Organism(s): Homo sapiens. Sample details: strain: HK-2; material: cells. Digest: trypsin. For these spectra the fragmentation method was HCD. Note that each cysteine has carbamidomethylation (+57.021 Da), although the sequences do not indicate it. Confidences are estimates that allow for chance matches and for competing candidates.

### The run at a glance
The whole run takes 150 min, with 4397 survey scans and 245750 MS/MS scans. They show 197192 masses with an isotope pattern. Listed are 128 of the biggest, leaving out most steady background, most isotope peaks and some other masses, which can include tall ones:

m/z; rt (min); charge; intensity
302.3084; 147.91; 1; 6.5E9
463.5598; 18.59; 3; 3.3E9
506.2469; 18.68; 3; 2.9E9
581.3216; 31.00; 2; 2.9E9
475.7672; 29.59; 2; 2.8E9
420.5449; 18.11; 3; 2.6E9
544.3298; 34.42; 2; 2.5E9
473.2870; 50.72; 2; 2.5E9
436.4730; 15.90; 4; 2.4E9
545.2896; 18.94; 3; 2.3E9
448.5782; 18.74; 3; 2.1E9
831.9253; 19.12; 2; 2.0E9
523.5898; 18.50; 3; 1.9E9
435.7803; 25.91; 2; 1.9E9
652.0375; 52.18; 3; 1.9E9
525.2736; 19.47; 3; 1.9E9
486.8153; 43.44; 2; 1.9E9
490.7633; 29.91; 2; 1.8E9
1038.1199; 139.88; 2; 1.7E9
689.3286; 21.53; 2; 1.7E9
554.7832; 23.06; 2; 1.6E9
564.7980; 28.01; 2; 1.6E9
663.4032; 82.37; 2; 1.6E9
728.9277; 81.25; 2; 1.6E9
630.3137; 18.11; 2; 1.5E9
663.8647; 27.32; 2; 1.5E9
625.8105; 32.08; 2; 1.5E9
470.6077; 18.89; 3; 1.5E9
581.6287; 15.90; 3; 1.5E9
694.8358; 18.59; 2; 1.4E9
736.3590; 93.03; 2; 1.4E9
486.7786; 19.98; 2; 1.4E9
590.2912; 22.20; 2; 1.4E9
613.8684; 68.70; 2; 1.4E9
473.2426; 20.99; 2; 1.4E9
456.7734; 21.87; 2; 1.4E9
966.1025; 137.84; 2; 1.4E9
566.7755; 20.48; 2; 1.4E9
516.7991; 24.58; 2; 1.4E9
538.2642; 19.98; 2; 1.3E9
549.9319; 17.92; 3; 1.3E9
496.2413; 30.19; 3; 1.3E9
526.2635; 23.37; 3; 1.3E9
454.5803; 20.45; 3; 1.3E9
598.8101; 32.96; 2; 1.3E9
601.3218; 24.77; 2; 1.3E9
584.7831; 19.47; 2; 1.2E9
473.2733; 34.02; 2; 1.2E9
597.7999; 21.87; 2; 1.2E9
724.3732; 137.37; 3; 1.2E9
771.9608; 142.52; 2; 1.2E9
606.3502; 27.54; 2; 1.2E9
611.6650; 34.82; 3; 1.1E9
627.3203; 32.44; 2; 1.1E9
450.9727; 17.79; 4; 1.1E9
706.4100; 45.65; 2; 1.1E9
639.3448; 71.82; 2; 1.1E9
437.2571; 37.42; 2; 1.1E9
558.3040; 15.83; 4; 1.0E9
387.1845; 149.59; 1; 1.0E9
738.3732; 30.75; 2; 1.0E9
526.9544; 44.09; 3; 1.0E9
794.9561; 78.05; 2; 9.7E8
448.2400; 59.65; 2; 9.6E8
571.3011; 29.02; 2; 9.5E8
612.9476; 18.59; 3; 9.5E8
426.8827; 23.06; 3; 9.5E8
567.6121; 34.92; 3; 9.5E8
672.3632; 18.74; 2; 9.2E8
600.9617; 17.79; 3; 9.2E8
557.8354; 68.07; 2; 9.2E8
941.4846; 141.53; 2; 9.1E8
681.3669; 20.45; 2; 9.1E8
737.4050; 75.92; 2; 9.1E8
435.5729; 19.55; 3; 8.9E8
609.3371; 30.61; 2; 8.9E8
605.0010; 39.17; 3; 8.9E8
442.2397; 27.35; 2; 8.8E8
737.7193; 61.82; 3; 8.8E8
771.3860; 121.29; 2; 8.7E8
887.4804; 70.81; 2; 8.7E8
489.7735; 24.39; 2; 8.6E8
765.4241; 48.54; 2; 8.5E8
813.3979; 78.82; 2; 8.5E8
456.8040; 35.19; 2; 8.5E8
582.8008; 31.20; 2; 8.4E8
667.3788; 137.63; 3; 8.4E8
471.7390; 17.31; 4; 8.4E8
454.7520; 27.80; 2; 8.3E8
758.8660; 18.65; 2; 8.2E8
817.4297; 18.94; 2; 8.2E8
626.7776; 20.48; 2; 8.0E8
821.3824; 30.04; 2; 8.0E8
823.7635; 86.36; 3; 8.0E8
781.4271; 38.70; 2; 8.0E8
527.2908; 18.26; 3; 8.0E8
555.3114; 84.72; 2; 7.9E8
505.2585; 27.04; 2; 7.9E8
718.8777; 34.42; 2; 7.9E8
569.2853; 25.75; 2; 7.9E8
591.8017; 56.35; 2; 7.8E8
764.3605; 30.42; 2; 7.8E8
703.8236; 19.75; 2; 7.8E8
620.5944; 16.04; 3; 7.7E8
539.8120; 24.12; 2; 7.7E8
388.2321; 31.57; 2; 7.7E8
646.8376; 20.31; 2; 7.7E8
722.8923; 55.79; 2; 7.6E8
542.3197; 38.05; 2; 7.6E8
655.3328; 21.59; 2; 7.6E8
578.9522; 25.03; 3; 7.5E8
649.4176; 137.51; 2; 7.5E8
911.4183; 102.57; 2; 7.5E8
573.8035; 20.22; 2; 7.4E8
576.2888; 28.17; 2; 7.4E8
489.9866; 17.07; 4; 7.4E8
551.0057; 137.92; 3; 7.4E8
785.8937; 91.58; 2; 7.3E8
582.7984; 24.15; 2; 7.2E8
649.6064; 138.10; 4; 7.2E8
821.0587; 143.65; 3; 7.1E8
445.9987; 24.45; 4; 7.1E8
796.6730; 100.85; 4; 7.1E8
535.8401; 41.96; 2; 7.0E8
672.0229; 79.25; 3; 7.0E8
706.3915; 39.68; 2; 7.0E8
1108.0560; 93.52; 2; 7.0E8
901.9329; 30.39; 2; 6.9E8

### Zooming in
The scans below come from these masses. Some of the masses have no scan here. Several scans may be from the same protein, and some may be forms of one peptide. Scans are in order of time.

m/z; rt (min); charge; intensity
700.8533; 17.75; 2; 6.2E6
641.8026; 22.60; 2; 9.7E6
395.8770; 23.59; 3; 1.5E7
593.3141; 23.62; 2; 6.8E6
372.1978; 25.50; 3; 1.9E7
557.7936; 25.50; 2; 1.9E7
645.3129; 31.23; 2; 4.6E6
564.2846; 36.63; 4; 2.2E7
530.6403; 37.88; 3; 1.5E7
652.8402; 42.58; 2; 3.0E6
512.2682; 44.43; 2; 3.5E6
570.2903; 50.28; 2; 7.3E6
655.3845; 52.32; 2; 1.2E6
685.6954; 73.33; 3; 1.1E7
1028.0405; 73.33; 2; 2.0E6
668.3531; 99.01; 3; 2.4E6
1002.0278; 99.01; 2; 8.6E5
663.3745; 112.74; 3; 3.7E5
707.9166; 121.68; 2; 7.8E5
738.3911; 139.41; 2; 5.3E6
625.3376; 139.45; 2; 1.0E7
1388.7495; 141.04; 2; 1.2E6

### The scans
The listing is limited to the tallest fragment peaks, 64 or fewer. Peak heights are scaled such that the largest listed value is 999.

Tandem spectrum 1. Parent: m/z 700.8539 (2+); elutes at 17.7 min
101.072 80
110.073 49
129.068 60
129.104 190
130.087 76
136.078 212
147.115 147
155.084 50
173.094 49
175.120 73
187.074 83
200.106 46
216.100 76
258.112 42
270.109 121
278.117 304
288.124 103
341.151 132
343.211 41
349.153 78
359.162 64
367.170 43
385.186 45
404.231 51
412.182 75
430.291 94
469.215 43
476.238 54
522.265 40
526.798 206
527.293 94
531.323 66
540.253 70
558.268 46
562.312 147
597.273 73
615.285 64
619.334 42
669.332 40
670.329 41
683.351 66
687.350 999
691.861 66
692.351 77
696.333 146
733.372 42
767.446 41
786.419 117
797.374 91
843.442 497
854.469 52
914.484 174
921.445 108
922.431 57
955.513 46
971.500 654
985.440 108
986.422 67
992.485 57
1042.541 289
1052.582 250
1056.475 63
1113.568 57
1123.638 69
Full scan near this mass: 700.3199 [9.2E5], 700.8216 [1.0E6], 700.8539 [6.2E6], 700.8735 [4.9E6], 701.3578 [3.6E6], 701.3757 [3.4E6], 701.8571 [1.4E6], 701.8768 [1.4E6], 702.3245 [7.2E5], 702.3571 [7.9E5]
Labelled peaks: 101.072 int AG-CO, 129.068 int AG, 155.084 int PG, 173.094 int TA, 175.120 y1, 187.074 b2, 200.106 int AAG, 258.112 int GEA, 270.109 b3-H2O, 288.124 b3, 341.151 b4-H2O, 359.162 b4, 404.231 y4, 412.182 b5-H2O, 469.215 b6-H2O, 540.253 b7-H2O, 558.268 b7, 597.273 b8-H2O, 615.285 b8, 669.332 y7-H2O, 670.329 y7-NH3, 687.350 y7, 696.333 b9-H2O, 786.419 y8, 843.442 y9, 914.484 y10, 971.500 y11, 1042.541 y12, 1113.568 y13
Sequence: GETAAGAGVPGEATGR - 0.99
Probable co-eluting peptide: YNAPTSHVTPSVK, 2+, precursor 700.87. Ions: 147.115 y1, 278.117 b2, 349.153 b3, 531.323 y5, 767.446 y7, 1052.582 y10

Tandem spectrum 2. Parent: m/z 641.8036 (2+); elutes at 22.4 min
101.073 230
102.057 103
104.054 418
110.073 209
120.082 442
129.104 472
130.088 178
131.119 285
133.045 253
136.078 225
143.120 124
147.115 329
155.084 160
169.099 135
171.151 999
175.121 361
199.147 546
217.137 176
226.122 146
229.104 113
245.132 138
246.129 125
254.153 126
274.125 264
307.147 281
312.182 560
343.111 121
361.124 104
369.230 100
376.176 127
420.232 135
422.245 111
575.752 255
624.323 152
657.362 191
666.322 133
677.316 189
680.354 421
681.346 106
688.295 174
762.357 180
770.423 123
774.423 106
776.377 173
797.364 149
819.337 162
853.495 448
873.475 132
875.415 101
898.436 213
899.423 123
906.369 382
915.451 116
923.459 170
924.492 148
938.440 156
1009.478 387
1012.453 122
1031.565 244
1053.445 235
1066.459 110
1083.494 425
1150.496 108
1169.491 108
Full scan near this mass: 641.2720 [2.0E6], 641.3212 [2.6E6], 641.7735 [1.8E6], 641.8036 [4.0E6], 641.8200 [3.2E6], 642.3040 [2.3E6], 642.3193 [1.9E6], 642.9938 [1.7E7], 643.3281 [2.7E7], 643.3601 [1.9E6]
Labelled peaks: 102.057 imm. E, 129.104 y1-H2O, 130.088 y1-NH3, 133.045 imm. C(cam), 136.078 imm. Y, 147.115 y1, 246.129 a2, 274.125 b2, 307.147 y2, 420.232 y3, 680.354 y5, 938.440 y7, 1009.478 y8
Sequence: ICAEEPYICK - 0.99

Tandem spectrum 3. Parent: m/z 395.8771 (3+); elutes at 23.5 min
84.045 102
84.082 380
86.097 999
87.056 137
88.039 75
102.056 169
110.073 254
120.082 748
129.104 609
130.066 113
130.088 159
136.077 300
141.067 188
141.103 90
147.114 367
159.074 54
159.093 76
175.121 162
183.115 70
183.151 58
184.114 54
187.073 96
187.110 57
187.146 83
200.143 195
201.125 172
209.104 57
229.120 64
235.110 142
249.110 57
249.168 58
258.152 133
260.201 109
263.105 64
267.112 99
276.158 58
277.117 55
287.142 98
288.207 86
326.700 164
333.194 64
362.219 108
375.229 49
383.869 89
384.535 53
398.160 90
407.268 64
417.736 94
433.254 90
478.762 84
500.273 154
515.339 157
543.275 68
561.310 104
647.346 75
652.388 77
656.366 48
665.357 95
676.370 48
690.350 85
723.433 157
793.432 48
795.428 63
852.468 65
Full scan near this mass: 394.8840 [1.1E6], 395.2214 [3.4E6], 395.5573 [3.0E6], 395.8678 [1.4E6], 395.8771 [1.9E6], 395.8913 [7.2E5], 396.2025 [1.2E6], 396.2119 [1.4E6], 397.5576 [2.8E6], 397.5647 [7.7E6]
Labelled peaks: 84.045 imm. E-H2O, 86.097 imm. L/I, 87.056 imm. N, 88.039 imm. D, 102.056 imm. E, 110.073 imm. H, 120.082 imm. F, 159.074 a2, 175.121 y1, 187.073 b2, 288.207 y2, 326.700 y5²⁺, 362.219 y6²⁺, 417.736 y7-H2O²⁺, 500.273 y8²⁺, 515.339 y4, 652.388 y5, 723.433 y6, 852.468 y7
Sequence: ADFEAHNILR - 0.99

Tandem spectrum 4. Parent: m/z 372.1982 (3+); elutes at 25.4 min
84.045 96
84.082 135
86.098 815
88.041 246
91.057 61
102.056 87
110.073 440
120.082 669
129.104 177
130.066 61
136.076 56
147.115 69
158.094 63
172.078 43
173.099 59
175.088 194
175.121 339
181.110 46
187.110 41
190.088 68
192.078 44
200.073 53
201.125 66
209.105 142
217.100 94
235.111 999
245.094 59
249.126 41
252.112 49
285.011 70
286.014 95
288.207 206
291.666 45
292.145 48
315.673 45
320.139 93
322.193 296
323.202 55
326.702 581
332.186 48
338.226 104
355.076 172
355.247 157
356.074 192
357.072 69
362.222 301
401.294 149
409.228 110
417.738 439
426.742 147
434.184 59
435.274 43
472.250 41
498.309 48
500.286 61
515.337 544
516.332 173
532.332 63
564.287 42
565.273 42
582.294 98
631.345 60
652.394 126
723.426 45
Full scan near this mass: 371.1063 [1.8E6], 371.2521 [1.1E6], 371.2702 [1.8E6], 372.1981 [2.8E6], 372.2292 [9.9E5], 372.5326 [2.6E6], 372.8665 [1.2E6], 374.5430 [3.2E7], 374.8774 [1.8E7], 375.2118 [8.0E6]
Relative to scan 3, this peptide measures about 71.04 Da lighter. Recurring here: that scan's y1, y2, y4, y5, y5²⁺, y6 and y6²⁺.
Labelled peaks: 84.045 imm. E-H2O, 86.098 imm. L/I, 88.041 a1, 102.056 imm. E, 110.073 imm. H, 120.082 imm. F, 158.094 y1-NH3, 175.121 y1, 181.110 int AH-CO, 209.105 int AH, 235.111 a2, 245.094 b2-H2O, 252.112 int HN, 288.207 y2, 326.702 y5²⁺, 362.222 y6²⁺, 401.294 y3, 417.738 y7-H2O²⁺, 426.742 y7²⁺, 498.309 y4-NH3, 500.286 y8²⁺, 515.337 y4, 652.394 y5, 723.426 y6
Sequence: DFEAHNILR - 0.99

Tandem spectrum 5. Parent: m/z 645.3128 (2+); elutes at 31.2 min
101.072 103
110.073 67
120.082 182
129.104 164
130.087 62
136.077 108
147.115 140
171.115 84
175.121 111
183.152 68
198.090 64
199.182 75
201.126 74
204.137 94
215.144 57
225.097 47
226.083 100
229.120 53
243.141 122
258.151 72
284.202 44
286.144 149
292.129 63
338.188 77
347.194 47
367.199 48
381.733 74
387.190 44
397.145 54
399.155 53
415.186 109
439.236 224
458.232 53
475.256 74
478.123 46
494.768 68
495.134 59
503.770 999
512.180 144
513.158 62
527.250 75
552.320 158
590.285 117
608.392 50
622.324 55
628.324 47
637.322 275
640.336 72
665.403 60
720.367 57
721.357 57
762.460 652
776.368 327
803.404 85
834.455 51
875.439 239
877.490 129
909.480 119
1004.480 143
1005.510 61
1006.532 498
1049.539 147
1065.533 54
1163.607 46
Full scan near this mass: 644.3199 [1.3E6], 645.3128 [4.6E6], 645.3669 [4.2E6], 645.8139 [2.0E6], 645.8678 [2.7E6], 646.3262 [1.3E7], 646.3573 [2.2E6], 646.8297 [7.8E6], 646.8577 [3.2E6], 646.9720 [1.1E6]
Labelled peaks: 101.072 imm. Q, 129.104 y1-H2O, 130.087 y1-NH3, 147.115 y1, 258.151 a3, 286.144 b3, 347.194 y3, 387.190 a4, 415.186 b4, 458.232 y4-NH3, 475.256 y4, 590.285 y5, 776.368 y6, 875.439 y7, 1004.480 y8
Sequence: GDIEVWDQAEK - 0.99

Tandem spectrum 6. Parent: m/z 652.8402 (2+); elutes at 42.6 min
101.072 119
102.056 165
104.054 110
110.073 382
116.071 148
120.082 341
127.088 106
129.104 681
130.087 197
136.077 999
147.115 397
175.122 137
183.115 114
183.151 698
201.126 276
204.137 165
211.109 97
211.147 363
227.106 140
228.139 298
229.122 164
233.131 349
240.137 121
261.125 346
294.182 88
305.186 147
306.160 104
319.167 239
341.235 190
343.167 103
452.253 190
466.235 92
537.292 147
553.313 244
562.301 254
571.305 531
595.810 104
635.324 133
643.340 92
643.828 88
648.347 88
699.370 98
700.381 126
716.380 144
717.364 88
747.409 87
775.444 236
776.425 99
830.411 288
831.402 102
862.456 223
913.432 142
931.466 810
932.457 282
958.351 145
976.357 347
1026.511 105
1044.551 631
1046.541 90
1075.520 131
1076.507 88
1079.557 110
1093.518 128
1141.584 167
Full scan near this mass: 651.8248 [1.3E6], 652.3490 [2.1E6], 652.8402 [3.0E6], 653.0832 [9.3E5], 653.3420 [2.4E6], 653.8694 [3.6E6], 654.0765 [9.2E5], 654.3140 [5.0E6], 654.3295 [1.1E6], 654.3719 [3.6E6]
Labelled peaks: 120.082 imm. F, 129.104 y1-H2O, 130.087 y1-NH3, 136.077 imm. Y, 147.115 y1, 183.151 int PL-CO, 211.147 int PL, 233.131 a2, 261.125 b2, 305.186 y3, 452.253 y4, 466.235 y8²⁺, 553.313 y5, 562.301 y10-H2O²⁺, 571.305 y10²⁺, 643.828 prec-H2O²⁺, 716.380 y6, 830.411 y7, 931.466 y8, 1044.551 y9, 1141.584 y10
Sequence: YPLTNYTFGTK - 0.99

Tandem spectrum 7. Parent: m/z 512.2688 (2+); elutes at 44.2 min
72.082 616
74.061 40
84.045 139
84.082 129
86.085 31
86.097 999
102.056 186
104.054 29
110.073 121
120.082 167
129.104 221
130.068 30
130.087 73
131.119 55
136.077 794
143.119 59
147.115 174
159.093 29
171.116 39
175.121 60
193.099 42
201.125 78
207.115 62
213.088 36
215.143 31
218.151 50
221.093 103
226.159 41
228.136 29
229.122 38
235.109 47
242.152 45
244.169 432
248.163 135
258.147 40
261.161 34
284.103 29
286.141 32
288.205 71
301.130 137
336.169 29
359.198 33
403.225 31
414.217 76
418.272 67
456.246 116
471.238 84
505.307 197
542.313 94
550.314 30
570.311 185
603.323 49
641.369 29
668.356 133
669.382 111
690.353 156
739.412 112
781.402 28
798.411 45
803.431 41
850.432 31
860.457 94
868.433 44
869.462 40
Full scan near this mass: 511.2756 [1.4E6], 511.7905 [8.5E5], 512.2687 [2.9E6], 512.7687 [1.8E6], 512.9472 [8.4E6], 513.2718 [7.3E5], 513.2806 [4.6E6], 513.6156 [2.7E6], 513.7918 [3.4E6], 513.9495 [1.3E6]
Labelled peaks: 84.082 imm. K-NH3, 86.097 imm. L/I, 120.082 imm. F, 129.104 y1-H2O, 130.087 y1-NH3, 136.077 imm. Y, 143.119 int GI-CO, 147.115 y1, 171.116 int GI, 193.099 a2, 201.125 int IS, 207.115 int SF-CO, 213.088 int PD, 221.093 b2, 226.159 y2-H2O, 235.109 int SF, 244.169 y2, 258.147 int GIS, 359.198 y3, 456.246 y4, 603.323 y5, 690.353 y6, 803.431 y7, 860.457 y8
Sequence: YGISFPDPK - 0.99

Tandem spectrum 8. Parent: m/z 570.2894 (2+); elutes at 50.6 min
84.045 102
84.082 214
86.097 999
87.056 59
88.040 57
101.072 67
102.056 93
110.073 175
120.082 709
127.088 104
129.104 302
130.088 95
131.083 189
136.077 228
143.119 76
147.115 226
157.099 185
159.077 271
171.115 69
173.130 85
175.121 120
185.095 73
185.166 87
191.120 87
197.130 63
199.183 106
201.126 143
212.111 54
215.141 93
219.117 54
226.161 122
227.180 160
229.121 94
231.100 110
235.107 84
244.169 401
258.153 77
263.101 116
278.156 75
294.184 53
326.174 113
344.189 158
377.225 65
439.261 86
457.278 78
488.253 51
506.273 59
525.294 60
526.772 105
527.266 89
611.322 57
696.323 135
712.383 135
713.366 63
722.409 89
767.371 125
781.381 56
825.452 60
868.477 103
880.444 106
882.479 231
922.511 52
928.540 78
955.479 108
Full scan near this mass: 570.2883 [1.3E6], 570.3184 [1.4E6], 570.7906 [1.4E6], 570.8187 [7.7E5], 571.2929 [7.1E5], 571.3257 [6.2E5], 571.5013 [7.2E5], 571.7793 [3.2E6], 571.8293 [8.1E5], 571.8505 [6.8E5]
Labelled peaks: 84.082 imm. K-NH3, 86.097 imm. L/I, 120.082 imm. F, 129.104 y1-H2O, 130.088 y1-NH3, 147.115 y1, 157.099 a2, 185.095 b2, 244.169 y2, 526.772 y9²⁺, 880.444 y7-H2O, 955.479 y8
Sequence: SPGSCFFLPK - 0.60; or none of these - 0.40

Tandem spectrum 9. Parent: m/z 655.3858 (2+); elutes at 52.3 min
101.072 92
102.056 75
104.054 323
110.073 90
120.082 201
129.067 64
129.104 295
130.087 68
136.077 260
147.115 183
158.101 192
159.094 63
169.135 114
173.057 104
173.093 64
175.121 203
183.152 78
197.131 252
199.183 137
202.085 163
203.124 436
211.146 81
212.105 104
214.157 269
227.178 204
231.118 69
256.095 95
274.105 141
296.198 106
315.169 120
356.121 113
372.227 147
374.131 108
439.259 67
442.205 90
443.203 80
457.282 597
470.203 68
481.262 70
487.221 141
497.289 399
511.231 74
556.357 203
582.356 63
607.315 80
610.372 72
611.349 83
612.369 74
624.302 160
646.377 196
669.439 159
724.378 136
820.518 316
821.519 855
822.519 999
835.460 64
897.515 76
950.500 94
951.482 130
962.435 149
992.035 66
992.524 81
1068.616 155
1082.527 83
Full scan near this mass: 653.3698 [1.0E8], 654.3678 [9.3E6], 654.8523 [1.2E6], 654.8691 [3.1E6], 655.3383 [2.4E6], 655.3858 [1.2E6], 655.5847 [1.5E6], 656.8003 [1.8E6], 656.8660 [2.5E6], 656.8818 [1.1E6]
Labelled peaks: 101.072 a1, 129.104 y1-H2O, 130.087 y1-NH3, 147.115 y1, 214.157 a2, 457.282 y5, 497.289 y10-H2O²⁺, 624.302 b6-NH3, 646.377 prec-H2O²⁺, 669.439 y7, 835.460 b8-H2O, 1068.616 y11
Sequence: QIGDNLIVPGGVK - 0.65; or none of these - 0.35

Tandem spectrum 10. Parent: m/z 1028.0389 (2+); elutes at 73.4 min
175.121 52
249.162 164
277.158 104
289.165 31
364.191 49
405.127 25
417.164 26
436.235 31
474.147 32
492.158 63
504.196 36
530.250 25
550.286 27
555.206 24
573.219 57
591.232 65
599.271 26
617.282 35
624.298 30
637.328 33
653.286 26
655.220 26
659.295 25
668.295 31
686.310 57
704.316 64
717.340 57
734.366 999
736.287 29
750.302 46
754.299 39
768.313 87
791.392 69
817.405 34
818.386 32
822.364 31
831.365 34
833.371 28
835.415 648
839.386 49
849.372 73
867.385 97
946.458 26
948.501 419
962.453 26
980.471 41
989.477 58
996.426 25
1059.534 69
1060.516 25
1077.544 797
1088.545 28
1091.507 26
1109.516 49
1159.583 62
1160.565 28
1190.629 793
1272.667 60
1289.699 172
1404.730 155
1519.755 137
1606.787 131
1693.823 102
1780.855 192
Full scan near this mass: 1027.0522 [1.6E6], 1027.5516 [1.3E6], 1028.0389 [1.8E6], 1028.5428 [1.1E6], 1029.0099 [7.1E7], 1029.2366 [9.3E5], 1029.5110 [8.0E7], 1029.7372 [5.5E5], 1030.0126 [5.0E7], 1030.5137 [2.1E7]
Labelled peaks: 175.121 y1, 624.298 y5, 989.477 y8, 1088.545 y9, 1159.583 y10, 1272.667 y11
Sequence: ALNQEQVIAVHIDNGFMR - 0.90

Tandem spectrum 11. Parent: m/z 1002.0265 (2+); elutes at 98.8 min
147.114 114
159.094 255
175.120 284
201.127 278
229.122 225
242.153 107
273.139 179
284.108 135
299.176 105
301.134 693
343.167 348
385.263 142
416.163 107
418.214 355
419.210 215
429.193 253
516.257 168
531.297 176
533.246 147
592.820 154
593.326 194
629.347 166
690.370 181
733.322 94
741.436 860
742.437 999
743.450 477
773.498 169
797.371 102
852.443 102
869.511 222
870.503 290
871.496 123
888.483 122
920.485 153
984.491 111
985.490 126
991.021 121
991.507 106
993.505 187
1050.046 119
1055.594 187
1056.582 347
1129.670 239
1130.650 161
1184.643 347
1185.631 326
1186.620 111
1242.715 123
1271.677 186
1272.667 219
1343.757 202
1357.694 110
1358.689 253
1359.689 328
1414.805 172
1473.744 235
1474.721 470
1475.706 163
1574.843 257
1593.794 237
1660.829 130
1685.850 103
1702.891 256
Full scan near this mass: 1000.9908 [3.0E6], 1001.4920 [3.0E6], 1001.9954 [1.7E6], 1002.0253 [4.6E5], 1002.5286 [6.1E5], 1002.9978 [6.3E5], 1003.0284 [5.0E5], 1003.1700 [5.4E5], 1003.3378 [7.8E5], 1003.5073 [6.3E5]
Labelled peaks: 175.120 y1, 273.139 a2, 301.134 b2, 385.263 y3, 429.193 b3, 888.483 y7, 920.485 y15²⁺, 993.505 prec-NH3²⁺, 1242.715 y10, 1343.757 y11, 1414.805 y12, 1574.843 y13, 1685.850 y14-NH3, 1702.891 y14
Sequence: YHQCATIQLDFQLPIR - 0.98

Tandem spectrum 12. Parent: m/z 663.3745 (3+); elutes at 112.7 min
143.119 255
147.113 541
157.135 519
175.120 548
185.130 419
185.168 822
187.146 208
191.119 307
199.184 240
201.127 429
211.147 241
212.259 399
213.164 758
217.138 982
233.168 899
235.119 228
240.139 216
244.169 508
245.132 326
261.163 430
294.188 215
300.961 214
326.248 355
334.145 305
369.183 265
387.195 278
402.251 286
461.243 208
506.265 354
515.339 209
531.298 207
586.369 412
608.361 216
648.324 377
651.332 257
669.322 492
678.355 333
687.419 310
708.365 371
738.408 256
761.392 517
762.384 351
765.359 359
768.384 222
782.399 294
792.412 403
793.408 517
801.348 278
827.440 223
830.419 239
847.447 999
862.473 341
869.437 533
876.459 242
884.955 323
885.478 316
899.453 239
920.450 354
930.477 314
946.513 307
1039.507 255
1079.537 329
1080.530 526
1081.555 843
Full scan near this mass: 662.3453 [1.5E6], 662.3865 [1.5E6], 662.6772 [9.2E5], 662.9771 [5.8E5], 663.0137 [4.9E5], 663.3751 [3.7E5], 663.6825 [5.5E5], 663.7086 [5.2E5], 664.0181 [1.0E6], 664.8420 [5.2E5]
Labelled peaks: 175.120 y1, 185.168 a2, 213.164 b2, 326.248 b3, 402.251 y3, 515.339 y4, 586.369 y5, 687.419 y6, 830.419 y7-NH3, 847.447 y7, 946.513 y8
Sequence: LVLLSGGVDSTVCTALLNR - 0.90

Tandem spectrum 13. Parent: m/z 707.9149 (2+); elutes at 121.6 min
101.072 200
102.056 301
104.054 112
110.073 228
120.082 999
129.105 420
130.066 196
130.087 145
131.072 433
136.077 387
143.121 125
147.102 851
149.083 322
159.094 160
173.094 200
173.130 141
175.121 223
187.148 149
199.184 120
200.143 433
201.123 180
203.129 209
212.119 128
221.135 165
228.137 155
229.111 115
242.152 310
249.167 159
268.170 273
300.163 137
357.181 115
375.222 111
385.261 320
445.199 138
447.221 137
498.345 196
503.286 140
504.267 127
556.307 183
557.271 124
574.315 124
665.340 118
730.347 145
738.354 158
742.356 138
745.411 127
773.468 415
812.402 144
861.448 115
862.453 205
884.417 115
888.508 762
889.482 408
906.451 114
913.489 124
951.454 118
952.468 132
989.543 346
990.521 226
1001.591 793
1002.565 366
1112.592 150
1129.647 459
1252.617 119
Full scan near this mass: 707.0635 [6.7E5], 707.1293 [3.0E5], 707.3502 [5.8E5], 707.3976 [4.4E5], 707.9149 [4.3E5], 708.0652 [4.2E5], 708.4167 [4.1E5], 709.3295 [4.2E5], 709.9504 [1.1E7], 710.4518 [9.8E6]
Labelled peaks: 101.072 imm. Q, 120.082 imm. F, 173.094 b2, 175.121 y1, 268.170 b3-H2O, 357.181 int QLD, 385.261 y3, 498.345 y4, 888.508 y7, 1001.591 y8, 1129.647 y9
Sequence: ATIQLDFQLPIR - 0.99

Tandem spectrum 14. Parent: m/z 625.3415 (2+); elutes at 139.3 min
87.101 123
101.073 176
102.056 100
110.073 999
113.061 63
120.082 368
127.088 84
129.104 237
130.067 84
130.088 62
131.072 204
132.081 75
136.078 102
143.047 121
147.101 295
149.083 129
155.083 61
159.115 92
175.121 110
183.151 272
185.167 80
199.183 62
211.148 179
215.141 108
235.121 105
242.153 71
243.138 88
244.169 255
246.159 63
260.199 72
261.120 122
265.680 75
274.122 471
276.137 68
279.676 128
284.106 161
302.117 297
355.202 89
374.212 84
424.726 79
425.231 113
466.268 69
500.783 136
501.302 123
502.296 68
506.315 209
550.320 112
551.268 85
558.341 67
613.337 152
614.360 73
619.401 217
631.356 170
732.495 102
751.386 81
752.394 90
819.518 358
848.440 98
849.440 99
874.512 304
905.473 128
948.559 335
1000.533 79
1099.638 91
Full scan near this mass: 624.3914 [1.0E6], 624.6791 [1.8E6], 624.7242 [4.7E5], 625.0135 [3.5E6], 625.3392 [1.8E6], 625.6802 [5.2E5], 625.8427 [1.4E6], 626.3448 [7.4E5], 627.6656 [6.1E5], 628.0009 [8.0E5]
Labelled peaks: 102.056 imm. E, 120.082 imm. F, 175.121 y1, 246.159 y2, 274.122 a2, 284.106 b2-H2O, 302.117 b2, 466.268 y8-NH3²⁺, 506.315 y4, 619.401 y5, 819.518 y7, 948.559 y8
Sequence: DWESLIFLAR - 0.99

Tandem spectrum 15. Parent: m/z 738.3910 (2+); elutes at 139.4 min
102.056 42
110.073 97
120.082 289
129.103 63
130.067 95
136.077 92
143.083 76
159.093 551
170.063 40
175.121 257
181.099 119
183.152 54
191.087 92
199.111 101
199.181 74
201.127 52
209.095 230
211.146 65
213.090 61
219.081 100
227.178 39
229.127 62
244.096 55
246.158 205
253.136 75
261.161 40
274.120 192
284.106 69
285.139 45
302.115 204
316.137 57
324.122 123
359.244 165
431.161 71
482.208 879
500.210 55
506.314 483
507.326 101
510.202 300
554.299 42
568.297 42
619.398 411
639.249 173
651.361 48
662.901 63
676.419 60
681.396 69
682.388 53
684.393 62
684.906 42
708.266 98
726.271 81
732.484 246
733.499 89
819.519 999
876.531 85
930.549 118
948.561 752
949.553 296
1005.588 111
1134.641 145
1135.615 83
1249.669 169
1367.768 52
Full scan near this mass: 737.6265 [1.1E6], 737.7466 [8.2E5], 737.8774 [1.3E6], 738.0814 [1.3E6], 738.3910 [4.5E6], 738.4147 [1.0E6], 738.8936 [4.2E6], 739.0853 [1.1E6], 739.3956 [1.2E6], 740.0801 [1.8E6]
Compared with scan 14, this peptide measures about 226.10 Da heavier. The peaks in common include scan 14's y1, y2, y4, y5, y7 and y8.
Labelled peaks: 102.056 a1, 120.082 imm. F, 159.093 imm. W, 175.121 y1, 199.111 a2, 199.181 int LI-CO, 201.127 int SL, 209.095 b2-H2O, 213.090 int PD, 227.178 int LI, 246.158 y2, 261.161 int IF, 274.120 int DW-CO, 302.115 int DW, 324.122 b3-H2O, 359.244 y3, 431.161 int DWE, 506.314 y4, 510.202 b4-H2O, 619.398 y5, 639.249 b5-H2O, 732.484 y6, 819.519 y7, 930.549 y8-H2O, 948.561 y8, 1134.641 y9, 1249.669 y10
Sequence: EPDWESLIFLAR - 0.99

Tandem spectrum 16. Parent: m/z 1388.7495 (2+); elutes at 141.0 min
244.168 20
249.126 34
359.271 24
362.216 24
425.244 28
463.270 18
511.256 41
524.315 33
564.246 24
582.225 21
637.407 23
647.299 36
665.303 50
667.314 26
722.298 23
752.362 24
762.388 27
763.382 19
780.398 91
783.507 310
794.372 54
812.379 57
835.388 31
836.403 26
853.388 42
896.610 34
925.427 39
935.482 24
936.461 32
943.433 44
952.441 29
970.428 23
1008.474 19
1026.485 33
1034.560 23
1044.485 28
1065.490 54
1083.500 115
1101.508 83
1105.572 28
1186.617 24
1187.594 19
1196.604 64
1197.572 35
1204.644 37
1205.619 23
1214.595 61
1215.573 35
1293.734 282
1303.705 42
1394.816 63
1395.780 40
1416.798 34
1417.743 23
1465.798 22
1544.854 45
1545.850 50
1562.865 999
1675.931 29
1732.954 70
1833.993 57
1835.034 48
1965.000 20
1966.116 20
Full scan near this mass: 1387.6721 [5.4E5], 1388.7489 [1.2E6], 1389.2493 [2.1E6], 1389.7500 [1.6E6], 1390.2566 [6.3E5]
Labelled peaks: 249.126 b2, 359.271 y3, 362.216 b3, 425.244 int PVEV, 511.256 int PGNEI, 524.315 int PVEVV, 647.299 b6-H2O, 665.303 b6, 783.507 y7, 794.372 b7-H2O, 812.379 b7, 925.427 b8-H2O, 943.433 b8, 1026.485 b9-H2O, 1044.485 b9, 1083.500 b10-H2O, 1101.508 b10, 1105.572 y21-NH3²⁺, 1214.595 b11, 1293.734 y12, 1394.816 y13, 1465.798 y14, 1544.854 y15-H2O, 1545.850 y15-NH3, 1562.865 y15, 1675.931 y16, 1732.954 y17
Sequence: TFITSDFMTGIPATPGNEIPVEVVLK - 0.90

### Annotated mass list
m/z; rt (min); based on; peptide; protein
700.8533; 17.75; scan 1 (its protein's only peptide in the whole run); GETAAGAGVPGEATGR; FOXE1 (rests on one peptide)
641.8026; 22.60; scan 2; ICAEEPYICK; GMPS
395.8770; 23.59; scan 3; ADFEAHNILR; GMPS
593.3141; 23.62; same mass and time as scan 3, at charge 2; ADFEAHNILR; GMPS
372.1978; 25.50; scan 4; DFEAHNILR; GMPS
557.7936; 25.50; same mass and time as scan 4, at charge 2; DFEAHNILR; GMPS
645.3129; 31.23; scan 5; GDIEVWDQAEK; TARS1
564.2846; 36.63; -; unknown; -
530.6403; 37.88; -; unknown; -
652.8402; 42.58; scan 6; YPLTNYTFGTK; NUDT21
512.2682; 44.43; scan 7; YGISFPDPK; TARS1
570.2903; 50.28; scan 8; SPGSCFFLPK (uncertain); TARS1, if the peptide is right
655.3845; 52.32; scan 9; QIGDNLIVPGGVK (uncertain); DPYSL3, if the peptide is right
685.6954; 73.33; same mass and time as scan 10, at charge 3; ALNQEQVIAVHIDNGFMR; GMPS
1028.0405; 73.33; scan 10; ALNQEQVIAVHIDNGFMR; GMPS
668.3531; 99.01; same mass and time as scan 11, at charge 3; YHQCATIQLDFQLPIR; TARS1 (or a close relative)
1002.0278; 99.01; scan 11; YHQCATIQLDFQLPIR; TARS1 (or a close relative)
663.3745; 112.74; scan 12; LVLLSGGVDSTVCTALLNR; GMPS
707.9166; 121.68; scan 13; ATIQLDFQLPIR; TARS1 (or a close relative)
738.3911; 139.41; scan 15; EPDWESLIFLAR; GMPS
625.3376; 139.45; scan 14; DWESLIFLAR; GMPS
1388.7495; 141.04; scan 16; TFITSDFMTGIPATPGNEIPVEVVLK; GMPS

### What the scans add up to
- Scans 2, 3, 4, 10, 12, 14, 15 and 16: 8 peptides of GMP synthase [glutamine-hydrolyzing] (GMPS, P49915). These scans cover residues 240-276, 448-457, 537-548, 591-600 and 639-664 of its 693 residues.
- Scans 5, 7, 11 and 13: 4 peptides of Threonine--tRNA ligase 1, cytoplasmic (TARS1, P26639). These scans cover residues 298-306, 507-517 and 555-570 of its 723 residues. 2 of the peptides could also come from a close relative. Scan 8 may belong here too.